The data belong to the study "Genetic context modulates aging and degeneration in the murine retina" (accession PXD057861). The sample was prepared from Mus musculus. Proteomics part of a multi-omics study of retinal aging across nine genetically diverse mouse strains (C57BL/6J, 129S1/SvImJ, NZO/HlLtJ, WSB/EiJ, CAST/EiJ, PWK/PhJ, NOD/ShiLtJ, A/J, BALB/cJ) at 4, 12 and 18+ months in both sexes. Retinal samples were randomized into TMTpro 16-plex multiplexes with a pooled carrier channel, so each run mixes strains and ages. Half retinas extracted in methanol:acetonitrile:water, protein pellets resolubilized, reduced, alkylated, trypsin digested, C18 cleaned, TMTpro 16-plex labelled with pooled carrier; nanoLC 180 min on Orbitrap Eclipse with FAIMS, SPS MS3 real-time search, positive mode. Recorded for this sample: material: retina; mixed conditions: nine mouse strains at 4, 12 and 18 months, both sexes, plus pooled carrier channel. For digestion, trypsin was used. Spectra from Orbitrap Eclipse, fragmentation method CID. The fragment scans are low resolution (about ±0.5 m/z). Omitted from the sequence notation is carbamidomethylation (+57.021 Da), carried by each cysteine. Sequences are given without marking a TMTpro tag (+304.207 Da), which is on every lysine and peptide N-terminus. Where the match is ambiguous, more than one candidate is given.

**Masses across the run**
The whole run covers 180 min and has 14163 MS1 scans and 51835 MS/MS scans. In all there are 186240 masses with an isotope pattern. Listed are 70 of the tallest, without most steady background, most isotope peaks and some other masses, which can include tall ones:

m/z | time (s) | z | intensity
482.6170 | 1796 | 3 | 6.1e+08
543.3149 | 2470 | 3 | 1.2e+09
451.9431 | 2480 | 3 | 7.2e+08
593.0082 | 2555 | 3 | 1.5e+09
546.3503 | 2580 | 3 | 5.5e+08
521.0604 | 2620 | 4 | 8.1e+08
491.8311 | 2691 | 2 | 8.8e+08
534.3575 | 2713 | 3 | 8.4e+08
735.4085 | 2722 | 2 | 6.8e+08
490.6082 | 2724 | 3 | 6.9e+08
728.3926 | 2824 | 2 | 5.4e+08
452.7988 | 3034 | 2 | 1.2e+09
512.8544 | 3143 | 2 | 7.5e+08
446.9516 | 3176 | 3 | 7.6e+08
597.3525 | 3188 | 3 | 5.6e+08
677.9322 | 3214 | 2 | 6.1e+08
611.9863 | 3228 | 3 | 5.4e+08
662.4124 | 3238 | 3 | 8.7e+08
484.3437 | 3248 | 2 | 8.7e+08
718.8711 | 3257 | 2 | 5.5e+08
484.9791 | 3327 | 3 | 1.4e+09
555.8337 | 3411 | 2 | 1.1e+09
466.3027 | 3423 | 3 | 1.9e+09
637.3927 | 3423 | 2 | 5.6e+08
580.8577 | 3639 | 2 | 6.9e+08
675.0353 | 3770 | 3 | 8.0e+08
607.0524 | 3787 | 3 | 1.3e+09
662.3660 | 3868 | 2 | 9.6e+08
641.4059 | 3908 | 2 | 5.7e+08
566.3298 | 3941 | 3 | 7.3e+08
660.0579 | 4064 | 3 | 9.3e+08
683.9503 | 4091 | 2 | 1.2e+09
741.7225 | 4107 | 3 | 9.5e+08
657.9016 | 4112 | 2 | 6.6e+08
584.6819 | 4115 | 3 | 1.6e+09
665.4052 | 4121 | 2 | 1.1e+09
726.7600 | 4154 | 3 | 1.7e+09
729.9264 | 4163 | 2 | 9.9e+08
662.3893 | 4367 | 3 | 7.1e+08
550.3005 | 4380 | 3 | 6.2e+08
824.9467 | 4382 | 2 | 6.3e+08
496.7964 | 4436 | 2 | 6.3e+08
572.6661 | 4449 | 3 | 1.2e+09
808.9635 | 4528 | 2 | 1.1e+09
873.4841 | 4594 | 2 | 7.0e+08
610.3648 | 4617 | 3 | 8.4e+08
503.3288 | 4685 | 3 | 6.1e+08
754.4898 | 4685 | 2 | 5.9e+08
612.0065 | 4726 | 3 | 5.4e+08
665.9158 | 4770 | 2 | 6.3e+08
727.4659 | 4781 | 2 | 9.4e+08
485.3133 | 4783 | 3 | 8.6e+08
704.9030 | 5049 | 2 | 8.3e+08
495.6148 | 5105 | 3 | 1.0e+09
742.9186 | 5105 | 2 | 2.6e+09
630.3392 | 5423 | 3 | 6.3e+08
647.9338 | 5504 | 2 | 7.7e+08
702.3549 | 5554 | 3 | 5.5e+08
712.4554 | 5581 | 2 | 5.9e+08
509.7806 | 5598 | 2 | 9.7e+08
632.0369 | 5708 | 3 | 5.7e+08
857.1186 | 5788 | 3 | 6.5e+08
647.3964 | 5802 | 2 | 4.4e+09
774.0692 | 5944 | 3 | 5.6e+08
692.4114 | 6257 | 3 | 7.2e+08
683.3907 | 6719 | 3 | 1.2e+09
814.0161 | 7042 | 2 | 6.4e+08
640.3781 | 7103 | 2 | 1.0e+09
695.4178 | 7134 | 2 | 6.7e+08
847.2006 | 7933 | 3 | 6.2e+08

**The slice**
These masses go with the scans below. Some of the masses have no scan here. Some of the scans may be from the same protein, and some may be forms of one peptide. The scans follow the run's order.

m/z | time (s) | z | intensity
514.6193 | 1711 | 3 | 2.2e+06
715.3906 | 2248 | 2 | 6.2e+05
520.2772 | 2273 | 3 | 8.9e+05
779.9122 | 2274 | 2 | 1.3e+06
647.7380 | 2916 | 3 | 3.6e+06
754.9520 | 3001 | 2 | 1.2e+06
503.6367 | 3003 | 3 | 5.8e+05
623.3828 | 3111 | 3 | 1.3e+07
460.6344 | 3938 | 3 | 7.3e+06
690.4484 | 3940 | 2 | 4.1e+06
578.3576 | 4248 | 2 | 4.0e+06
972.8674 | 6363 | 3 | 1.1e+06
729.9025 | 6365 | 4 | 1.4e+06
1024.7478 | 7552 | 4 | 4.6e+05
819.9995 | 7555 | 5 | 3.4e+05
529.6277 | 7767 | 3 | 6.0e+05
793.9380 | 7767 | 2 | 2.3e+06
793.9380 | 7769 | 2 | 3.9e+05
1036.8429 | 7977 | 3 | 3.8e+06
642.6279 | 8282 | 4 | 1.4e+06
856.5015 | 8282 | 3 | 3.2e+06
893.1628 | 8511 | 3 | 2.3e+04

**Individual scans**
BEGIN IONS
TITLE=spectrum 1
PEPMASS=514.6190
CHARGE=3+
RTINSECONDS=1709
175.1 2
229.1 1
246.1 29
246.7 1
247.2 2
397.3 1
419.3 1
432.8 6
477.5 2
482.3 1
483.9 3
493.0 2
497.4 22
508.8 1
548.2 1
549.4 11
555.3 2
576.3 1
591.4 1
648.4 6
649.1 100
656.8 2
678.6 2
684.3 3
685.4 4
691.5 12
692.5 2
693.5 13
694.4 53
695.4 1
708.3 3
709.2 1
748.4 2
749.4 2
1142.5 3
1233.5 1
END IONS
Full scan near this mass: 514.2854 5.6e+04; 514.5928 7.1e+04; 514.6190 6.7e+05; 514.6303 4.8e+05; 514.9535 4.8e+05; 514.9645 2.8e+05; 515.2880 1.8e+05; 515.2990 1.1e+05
Ranking:
1. EDAEKDAR (90%)
Peak assignments:
y2 246.1
y6++ 497.4
b2 549.4
b6++ 649.1
b7++ 684.3

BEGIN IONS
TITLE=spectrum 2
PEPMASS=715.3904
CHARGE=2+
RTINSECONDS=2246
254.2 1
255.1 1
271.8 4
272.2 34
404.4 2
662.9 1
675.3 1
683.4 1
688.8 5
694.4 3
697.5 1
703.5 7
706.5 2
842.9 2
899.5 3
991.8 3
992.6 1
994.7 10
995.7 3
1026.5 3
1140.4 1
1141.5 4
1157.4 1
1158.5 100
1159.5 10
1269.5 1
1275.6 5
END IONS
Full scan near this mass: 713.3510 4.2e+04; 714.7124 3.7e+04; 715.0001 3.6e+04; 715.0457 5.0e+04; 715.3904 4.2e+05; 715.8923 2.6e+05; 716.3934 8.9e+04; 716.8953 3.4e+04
Ranking:
1. VNGQPVGSDPR (85%)
Source protein: MAGUK p55 subfamily member 2 (Mpp2, Q9WV34)
Peak assignments:
y2-H2O 254.2
y2 272.2
b1 404.4
b4 703.5
parent-H2O++ 706.5
b6 899.5
b9-NH3 1141.5
b9 1158.5
b9 iso1 1159.5

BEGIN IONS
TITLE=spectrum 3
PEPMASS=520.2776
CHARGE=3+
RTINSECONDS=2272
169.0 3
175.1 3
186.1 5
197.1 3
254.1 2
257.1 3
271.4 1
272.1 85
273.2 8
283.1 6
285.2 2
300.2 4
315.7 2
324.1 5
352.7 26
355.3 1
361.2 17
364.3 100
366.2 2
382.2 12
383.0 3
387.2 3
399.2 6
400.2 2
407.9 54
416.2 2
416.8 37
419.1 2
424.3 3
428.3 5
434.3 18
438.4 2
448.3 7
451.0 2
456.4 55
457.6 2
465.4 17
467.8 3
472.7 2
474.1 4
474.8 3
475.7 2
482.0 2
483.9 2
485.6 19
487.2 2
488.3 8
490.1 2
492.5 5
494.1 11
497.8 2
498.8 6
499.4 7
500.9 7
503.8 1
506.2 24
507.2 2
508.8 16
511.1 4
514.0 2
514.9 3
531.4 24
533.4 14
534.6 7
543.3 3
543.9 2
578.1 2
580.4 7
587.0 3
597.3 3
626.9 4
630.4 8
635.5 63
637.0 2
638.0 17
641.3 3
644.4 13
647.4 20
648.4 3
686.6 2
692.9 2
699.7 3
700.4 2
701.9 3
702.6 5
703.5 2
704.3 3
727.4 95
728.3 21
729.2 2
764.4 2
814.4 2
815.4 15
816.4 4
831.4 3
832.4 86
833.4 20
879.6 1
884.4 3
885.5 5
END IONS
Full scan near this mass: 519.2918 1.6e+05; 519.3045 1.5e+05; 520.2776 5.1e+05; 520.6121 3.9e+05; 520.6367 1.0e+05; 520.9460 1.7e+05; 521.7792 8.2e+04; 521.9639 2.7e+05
Compared with scan 2, the neutral mass is about 129.04 Da heavier. Shared peaks include that scan's y2. Moved by the same mass: scan 2's b1 to 533.4 (b2 here), b4 to 832.4 (b5 here).
Ranking:
1. EVNGQPVGSDPR (99%)
Source protein: MAGUK p55 subfamily member 2 (Mpp2, Q9WV34)
Peak assignments:
y1 175.1
y2-H2O 254.1
y2 272.1
b4++ 352.7
y7++ 364.3
y3 387.2
b5++ 416.8
y8++ 428.3
b1 434.3
b6-H2O++ 456.4
b6++ 465.4
y5 531.4
b2 533.4
b10-H2O++ 635.5
b10++ 644.4
b3 647.4
b3 iso1 648.4
y7 727.4
y7 iso1 728.3
b5-H2O 814.4
b5-NH3 815.4
b5-NH3 iso1 816.4
b5 832.4
b5 iso1 833.4

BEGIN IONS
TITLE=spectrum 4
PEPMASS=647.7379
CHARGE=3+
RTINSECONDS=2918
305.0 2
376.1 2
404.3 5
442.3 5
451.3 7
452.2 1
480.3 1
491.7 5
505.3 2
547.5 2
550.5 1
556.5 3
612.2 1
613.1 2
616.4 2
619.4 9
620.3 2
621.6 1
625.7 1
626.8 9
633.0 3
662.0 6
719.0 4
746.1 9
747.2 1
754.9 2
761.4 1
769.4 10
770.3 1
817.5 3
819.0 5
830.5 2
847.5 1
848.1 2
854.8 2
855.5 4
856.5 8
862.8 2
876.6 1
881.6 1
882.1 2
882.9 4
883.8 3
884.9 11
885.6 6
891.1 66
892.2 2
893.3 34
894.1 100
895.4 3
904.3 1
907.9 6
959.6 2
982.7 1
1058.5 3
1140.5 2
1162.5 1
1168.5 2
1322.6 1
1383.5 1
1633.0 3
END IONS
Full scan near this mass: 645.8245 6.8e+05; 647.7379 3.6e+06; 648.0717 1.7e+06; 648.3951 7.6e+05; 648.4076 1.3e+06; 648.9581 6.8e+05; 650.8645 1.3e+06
Ranking:
1. VTNPNEVKK (99%)
Source protein: Regulator of G-protein signaling 9 (Rgs9, O54828)
Peak assignments:
b1 404.3
y2++ 442.3
y1 451.3
y1 iso1 452.2
b2 505.3
y4++ 556.5
b3 619.4
b3 iso1 620.3
y6++ 662.0
y7++ 719.0
b8++ 746.1
y8++ 769.4
b5 830.5
b6 959.6
y3 982.7
b7 1058.5

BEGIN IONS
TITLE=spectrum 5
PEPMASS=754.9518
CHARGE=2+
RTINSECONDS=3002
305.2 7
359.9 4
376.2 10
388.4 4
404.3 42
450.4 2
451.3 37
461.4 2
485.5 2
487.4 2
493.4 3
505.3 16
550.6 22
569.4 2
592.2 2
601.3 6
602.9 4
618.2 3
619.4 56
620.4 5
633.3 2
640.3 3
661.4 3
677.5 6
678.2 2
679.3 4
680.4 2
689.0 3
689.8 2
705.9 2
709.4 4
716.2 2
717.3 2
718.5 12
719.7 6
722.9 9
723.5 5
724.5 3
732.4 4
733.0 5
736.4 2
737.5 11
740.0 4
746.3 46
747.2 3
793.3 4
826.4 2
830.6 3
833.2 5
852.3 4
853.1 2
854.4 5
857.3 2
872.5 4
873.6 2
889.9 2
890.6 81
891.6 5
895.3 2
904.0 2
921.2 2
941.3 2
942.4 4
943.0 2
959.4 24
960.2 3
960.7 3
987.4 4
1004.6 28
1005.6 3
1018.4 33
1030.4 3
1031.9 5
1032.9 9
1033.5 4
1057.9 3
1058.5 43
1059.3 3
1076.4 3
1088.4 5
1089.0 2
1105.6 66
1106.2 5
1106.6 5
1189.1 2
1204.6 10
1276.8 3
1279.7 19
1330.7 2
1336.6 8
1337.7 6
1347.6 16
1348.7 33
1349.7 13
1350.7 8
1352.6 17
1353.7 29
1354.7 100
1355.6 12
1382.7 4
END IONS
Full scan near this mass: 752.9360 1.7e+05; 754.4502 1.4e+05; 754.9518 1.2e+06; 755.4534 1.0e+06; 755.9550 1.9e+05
Relative to scan 4, this peptide measures about 432.30 Da lighter. Shared peaks include scan 4's b1, b2, b3, b5, b6, b7 and y1. Moved by the same mass: scan 4's y3 to 550.6 (y2 here).
Ranking:
1. VTNPNEVK (99%)
Source protein: Regulator of G-protein signaling 9 (Rgs9, O54828)
Peak assignments:
a1 376.2
b1 404.3
y1 451.3
b2 505.3
y2 550.6
b3-H2O 601.3
b3 619.4
b3 iso1 620.4
y3-H2O 661.4
y3 679.3
y3 iso1 680.4
parent-H2O++ 746.3
b5 830.6
y5-H2O 872.5
y5 890.6
y5 iso1 891.6
b6-NH3 942.4
b6 959.4
y6 1004.6
y6 iso1 1005.6
b7 1058.5
y7 1105.6

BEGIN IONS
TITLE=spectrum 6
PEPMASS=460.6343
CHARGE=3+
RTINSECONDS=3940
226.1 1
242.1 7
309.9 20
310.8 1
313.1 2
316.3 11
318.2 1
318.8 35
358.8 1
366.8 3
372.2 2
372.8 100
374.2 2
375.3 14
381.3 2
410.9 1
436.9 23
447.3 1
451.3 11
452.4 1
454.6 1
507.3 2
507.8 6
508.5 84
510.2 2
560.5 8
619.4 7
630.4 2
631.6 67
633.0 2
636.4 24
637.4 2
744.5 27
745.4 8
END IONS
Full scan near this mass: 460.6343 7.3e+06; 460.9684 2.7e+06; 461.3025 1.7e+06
Ranking:
1. AALAIQGK (99%)
Source protein: Purkinje cell protein 4-like protein 1 (Pcp4l1, Q6W8Q3)
Peak assignments:
b4++ 316.3
y3++ 318.8
b5++ 372.8
y4++ 375.3
b6++ 436.9
y1 451.3
y1 iso1 452.4
y2 508.5
b3 560.5
y3-NH3 619.4
b4 631.6
y3 636.4
y3 iso1 637.4
b5 744.5
b5 iso1 745.4

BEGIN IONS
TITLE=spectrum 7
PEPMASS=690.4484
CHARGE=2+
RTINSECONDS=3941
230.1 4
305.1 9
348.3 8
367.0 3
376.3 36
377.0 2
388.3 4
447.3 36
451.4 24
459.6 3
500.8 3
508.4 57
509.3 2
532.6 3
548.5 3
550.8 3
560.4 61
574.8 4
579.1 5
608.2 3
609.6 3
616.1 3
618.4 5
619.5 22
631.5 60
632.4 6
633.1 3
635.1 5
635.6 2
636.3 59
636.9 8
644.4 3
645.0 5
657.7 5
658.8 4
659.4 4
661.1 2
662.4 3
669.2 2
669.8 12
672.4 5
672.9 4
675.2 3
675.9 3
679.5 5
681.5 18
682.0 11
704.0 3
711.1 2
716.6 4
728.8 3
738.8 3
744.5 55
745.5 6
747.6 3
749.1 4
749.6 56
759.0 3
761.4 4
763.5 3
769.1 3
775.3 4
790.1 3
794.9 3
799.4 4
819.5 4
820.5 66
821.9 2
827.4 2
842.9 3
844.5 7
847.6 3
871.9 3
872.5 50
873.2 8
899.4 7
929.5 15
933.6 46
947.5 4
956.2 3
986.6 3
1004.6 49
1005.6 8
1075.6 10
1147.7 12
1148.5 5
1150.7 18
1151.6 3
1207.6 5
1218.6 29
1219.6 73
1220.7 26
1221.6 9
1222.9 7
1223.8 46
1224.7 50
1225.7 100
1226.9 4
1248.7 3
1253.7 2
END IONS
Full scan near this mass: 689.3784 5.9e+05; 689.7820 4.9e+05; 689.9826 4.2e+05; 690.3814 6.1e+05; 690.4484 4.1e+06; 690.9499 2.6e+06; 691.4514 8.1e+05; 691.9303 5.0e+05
The same neutral mass as scan 6, at another charge and at about the same time. Recurring here: scan 6's b3, b4, b5, y1, y2 and y3.
Ranking:
1. AALAIQGK (99%)
Source protein: Purkinje cell protein 4-like protein 1 (Pcp4l1, Q6W8Q3)
Peak assignments:
a1 348.3
b1 376.3
b2 447.3
y1 451.4
y2 508.4
y2 iso1 509.3
b3 560.4
y3-H2O 618.4
y3-NH3 619.5
b4 631.5
b4 iso1 632.4
y3 636.3
parent-H2O++ 681.5
b5 744.5
b5 iso1 745.5
y4 749.6
y5 820.5
a6 844.5
b6 872.5
b7 929.5
y6 933.6
y7-H2O 986.6
y7 1004.6
y7 iso1 1005.6

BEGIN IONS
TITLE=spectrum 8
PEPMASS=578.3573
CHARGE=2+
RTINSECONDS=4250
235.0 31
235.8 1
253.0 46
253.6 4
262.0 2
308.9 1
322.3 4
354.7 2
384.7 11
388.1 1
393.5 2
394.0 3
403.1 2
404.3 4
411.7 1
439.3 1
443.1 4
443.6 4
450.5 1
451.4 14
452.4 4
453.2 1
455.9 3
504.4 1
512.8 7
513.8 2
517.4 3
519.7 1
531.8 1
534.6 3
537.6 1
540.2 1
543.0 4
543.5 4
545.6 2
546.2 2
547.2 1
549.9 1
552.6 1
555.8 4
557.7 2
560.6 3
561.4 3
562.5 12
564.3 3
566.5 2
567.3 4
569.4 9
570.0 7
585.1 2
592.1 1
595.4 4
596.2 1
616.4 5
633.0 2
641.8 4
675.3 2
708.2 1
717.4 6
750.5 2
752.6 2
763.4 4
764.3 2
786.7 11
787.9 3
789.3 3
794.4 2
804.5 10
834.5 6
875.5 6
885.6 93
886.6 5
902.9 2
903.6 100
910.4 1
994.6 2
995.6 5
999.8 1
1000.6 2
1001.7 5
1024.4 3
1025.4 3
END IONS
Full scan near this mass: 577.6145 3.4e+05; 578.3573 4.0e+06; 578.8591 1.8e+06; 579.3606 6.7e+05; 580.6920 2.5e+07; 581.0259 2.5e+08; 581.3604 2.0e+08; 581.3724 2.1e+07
Ranking:
1. VLVTSVPH (99%)
Source protein: Regulator of G-protein signaling 9 (Rgs9, O54828)
Peak assignments:
y2-H2O 235.0
y2 253.0
b1 404.3
b2 517.4
parent-H2O++ 569.4
b3 616.4
b4 717.4
b5 804.5
a6 875.5
b6-H2O 885.6
b6-H2O iso1 886.6
b6 903.6
b7 1000.6

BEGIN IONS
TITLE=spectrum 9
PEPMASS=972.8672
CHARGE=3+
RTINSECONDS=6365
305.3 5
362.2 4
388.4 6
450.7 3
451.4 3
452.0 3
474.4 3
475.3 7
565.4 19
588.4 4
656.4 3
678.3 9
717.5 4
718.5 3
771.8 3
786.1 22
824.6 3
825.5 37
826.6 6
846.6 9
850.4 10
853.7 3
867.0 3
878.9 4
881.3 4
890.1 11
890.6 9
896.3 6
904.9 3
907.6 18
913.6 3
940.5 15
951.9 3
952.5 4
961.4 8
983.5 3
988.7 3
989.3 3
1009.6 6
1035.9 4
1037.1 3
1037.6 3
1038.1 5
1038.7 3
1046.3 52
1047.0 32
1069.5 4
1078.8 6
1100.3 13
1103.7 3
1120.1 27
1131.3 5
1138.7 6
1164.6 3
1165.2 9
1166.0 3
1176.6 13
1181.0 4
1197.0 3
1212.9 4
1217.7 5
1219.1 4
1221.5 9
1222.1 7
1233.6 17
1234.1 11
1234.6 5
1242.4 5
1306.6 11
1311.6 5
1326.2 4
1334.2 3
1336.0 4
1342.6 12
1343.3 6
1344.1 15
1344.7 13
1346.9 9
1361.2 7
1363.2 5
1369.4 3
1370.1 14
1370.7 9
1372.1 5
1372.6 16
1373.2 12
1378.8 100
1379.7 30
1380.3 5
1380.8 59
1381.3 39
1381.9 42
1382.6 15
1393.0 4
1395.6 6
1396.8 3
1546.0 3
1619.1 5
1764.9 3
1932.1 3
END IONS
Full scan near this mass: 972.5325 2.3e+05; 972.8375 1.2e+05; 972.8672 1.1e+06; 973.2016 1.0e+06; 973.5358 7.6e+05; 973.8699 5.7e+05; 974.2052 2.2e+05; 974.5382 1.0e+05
Ranking:
1. GILEEYEKENYDFLNK (99%)
Source protein: Regulator of G-protein signaling 9 (Rgs9, O54828)
Peak assignments:
b1 362.2
y1 451.4
b2 475.3
y2 565.4
b3 588.4
y3 678.3
b4 717.5
b8++ 786.1
y4 825.5
y4 iso1 826.6
b5 846.6
b9++ 850.4
y9++ 890.1
b10++ 907.6
y5 940.5
b11++ 989.3
b6 1009.6
b12++ 1046.3
y12++ 1100.3
y6 1103.7
b13++ 1120.1
b7 1138.7
y13++ 1165.2
b14++ 1176.6
y7 1217.7
y14++ 1221.5
b15++ 1233.6
y8 1346.9

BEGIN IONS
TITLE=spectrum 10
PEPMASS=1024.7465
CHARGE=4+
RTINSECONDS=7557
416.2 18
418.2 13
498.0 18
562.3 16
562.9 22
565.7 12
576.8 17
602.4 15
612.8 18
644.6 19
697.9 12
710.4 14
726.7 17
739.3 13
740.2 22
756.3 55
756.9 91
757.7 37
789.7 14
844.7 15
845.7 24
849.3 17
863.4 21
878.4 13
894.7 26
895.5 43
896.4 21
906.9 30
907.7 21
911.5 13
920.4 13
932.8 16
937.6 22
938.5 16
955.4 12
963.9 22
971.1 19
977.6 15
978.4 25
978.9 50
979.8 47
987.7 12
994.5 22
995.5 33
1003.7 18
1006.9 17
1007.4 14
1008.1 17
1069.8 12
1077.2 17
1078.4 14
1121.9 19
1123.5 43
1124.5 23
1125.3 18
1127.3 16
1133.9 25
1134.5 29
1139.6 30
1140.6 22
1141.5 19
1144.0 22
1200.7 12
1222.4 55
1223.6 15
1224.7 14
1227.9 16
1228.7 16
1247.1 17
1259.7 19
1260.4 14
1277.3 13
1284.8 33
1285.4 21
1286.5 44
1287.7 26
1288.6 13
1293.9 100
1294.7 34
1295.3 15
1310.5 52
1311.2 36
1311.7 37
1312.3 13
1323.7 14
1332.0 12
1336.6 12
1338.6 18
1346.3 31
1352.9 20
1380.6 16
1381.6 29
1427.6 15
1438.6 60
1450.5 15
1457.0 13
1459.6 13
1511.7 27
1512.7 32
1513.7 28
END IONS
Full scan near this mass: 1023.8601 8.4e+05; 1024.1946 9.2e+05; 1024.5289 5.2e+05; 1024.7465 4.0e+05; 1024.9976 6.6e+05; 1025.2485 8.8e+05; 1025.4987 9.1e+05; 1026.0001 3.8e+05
Ranking:
1. IYEGQVEVNGGEYNVESIDGQPGAFTCYLDAGLAR (99%)
Source protein: Large ribosomal subunit protein uL18 (Rpl5, P47962)
Peak assignments:
y4 416.2
b1 418.2
y6 602.4
b3 710.4
y14++ 756.3
y8 878.4
b5 895.5
b5 iso1 896.4
b6 994.5
b7 1123.5
b7 iso1 1124.5
y10 1139.6
y10 iso1 1140.6
b19++ 1200.7
y11 1286.5
y11 iso1 1287.7
y24++ 1323.7
b9 1336.6
y26++ 1380.6
y14 1511.7
y14 iso1 1512.7

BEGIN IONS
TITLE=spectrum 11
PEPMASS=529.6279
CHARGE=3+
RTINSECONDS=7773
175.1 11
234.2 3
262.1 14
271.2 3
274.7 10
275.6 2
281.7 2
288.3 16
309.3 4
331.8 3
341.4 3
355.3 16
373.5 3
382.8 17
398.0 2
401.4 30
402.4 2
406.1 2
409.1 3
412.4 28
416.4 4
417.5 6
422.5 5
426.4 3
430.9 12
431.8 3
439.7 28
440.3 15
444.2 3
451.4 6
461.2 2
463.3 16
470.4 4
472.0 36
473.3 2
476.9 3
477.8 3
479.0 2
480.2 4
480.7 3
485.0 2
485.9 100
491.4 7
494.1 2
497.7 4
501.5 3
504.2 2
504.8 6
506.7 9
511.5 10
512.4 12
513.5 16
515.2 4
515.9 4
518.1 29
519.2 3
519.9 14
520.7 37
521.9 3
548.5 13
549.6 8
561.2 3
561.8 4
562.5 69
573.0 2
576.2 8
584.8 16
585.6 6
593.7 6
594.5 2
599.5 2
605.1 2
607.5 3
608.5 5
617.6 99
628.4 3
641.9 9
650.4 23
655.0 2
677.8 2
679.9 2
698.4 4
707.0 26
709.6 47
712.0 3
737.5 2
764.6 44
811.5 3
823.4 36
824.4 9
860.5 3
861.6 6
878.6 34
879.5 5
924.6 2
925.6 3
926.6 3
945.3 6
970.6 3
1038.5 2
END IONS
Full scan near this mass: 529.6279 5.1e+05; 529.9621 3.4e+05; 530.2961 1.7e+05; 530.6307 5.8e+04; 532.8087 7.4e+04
Ranking:
1. WAFNFSELIR (99%)
Source protein: Regulator of G-protein signaling 9 (Rgs9, O54828)
Peak assignments:
y1 175.1
y2 288.3
y5++ 309.3
y6++ 382.8
y3 401.4
y3 iso1 402.4
b4++ 412.4
y7-H2O++ 430.9
y7++ 439.7
b5++ 485.9
b1 491.4
y4-H2O 512.4
y8++ or y4-NH3 513.5
b2 562.5
b7-H2O++ 584.8
y5 617.6
b8++ 650.4
b9++ 707.0
b3 709.6
y6 764.6
b4 823.4
b4 iso1 824.4
y7 878.6
y7 iso1 879.5
b5 970.6

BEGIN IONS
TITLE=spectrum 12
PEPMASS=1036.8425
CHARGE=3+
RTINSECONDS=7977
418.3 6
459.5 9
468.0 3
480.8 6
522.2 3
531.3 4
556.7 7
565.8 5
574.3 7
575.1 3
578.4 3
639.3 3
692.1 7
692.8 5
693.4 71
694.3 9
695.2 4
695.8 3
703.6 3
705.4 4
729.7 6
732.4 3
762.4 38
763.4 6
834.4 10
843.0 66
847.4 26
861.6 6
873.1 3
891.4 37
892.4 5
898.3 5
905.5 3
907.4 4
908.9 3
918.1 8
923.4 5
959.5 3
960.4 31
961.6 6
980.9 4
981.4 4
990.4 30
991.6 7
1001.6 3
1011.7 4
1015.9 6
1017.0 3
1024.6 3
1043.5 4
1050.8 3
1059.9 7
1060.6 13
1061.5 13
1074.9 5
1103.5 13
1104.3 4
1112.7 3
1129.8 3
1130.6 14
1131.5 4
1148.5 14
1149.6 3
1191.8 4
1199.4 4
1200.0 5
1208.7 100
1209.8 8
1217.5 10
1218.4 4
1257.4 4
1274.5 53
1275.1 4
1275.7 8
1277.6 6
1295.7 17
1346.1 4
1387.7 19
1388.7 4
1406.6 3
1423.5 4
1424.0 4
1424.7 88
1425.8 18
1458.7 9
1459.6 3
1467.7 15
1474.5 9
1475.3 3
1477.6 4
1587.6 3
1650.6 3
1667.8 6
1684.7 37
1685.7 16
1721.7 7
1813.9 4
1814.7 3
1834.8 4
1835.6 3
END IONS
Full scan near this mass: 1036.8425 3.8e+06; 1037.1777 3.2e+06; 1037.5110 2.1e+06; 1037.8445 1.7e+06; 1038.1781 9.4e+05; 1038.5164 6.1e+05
Ranking:
1. ICDPGLTSFEPEALGNLVEGMDFHR (99%)
Source protein: Calcium/calmodulin-dependent protein kinase type II subunit beta (Camk2b, P28652)
Peak assignments:
b1 418.3
y4 574.3
y4 iso1 575.1
b2 578.4
b3 693.4
y5 705.4
y6 762.4
y6 iso1 763.4
y15++ 843.0
b5 847.4
b13++ 861.6
y7 891.4
y7 iso1 892.4
y16++ 907.4
b14++ 918.1
b6 960.4
b6 iso1 961.6
y17++ 980.9
y8 990.4
y8 iso1 991.6
y18++ 1024.6
b7-H2O 1043.5
y9 1103.5
y9 iso1 1104.3
b8-H2O 1130.6
b8 1148.5
b8 iso1 1149.6
y22++ 1208.7
y10 1217.5
y10 iso1 1218.4
y11 1274.5
b9-H2O 1277.6
b9 1295.7
y24++ 1346.1
y12 1387.7
y12 iso1 1388.7
b10-H2O 1406.6
b10 1424.7
b10 iso1 1425.8
y13 1458.7
y13 iso1 1459.6
b24++ 1467.7
y14 1587.6
y15-NH3 1667.8
y15 1684.7
y15 iso1 1685.7
b13 1721.7
y16 1813.9
b14 1834.8

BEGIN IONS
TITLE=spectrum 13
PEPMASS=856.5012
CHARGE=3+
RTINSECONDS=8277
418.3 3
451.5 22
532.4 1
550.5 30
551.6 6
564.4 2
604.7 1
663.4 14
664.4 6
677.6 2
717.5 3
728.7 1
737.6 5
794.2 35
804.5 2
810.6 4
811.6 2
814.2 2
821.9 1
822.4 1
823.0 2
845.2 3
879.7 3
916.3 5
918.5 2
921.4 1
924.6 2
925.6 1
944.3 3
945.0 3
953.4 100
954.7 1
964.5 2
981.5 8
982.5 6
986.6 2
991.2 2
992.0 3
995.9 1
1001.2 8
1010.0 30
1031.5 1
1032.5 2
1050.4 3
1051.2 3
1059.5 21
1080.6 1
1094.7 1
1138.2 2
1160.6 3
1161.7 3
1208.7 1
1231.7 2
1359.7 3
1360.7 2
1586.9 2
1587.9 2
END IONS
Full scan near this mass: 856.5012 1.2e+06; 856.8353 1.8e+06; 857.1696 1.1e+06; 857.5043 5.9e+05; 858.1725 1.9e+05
Ranking:
1. LWISNLEAQNLGNFIVK (99%)
Source protein: Regulator of G-protein signaling 9 (Rgs9, O54828)
Peak assignments:
b1 418.3
y1 451.5
y2 550.5
y2 iso1 551.6
y3 663.4
y3 iso1 664.4
b3 717.5
b10++ 737.6
b11++ 794.2
y4 810.6
y4 iso1 811.6
b13++ 879.7
b14++ 953.4
y6 981.5
b15++ 1010.0
b16++ 1059.5
b7 1160.6
y8 1208.7
b8 1231.7
b9 1359.7
b9 iso1 1360.7

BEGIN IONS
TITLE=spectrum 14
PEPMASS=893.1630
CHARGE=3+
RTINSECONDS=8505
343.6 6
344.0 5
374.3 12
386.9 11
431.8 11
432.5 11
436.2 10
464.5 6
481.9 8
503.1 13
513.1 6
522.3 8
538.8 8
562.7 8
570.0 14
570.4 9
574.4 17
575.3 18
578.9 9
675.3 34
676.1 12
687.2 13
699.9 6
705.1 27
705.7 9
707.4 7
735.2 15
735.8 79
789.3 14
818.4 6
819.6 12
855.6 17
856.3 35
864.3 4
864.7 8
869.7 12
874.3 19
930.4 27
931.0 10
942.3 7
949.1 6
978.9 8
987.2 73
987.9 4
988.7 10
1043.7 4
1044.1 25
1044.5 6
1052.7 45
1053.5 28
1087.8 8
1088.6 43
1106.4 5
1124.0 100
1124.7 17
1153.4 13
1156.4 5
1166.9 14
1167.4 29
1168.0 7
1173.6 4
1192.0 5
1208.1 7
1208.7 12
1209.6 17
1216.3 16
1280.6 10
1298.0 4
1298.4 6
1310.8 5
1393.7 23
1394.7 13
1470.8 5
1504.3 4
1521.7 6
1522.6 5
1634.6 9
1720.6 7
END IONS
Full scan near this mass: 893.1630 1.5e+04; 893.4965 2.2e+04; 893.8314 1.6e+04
Ranking:
1. GTVLPVATIQNASTAMLMAASVAR (90%)
Source protein: Zinc finger protein 687 (Znf687, Q9D2D7)
Peak assignments:
b5++ 386.9
y5 503.1
y6 574.4
b9++ 578.9
b4 675.3
b4 iso1 676.1
y7 705.1
b12++ 735.8
y8 818.4
b15-H2O++ 856.3
b16++ 930.4
b17++ 987.2
b8 1043.7
b18++ 1052.7
b20++ 1124.0
b21++ 1167.4
y12 1208.7
y14 1393.7
y14 iso1 1394.7
y15 1521.7
y15 iso1 1522.6
y16 1634.6

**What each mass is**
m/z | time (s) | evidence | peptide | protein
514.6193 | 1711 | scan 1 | EDAEKDAR | -
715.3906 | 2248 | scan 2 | VNGQPVGSDPR | Mpp2
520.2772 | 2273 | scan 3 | EVNGQPVGSDPR | Mpp2
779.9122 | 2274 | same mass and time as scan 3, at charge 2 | EVNGQPVGSDPR | Mpp2
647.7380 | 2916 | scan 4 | VTNPNEVKK | Rgs9
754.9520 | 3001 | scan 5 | VTNPNEVK | Rgs9
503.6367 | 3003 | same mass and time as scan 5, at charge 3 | VTNPNEVK | Rgs9
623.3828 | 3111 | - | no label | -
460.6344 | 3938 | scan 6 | AALAIQGK | Pcp4l1
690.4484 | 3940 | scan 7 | AALAIQGK | Pcp4l1
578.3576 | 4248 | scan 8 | VLVTSVPH | Rgs9
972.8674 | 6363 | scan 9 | GILEEYEKENYDFLNK | Rgs9
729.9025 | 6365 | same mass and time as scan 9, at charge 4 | GILEEYEKENYDFLNK | Rgs9
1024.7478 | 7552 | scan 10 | IYEGQVEVNGGEYNVESIDGQPGAFTCYLDAGLAR | Rpl5
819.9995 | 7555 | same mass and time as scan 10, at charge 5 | IYEGQVEVNGGEYNVESIDGQPGAFTCYLDAGLAR | Rpl5
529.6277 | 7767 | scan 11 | WAFNFSELIR | Rgs9
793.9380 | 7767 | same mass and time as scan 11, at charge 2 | WAFNFSELIR | Rgs9
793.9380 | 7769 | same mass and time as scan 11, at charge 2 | WAFNFSELIR | Rgs9
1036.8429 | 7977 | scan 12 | ICDPGLTSFEPEALGNLVEGMDFHR | Camk2b
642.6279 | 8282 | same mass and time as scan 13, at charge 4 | LWISNLEAQNLGNFIVK | Rgs9
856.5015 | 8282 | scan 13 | LWISNLEAQNLGNFIVK | Rgs9
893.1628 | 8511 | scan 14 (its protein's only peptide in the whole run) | GTVLPVATIQNASTAMLMAASVAR | Znf687 (rests on one peptide)

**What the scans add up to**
- Scans 2 and 3: 2 peptides of MAGUK p55 subfamily member 2 (Mpp2, Q9WV34). These scans cover residues 187-198 of its 552 residues.
- Scans 4, 5, 8, 9, 11 and 13: 6 peptides of Regulator of G-protein signaling 9 (Rgs9, O54828). These scans cover residues 41-48, 63-79, 134-149, 208-216 and 296-305 of its 675 residues.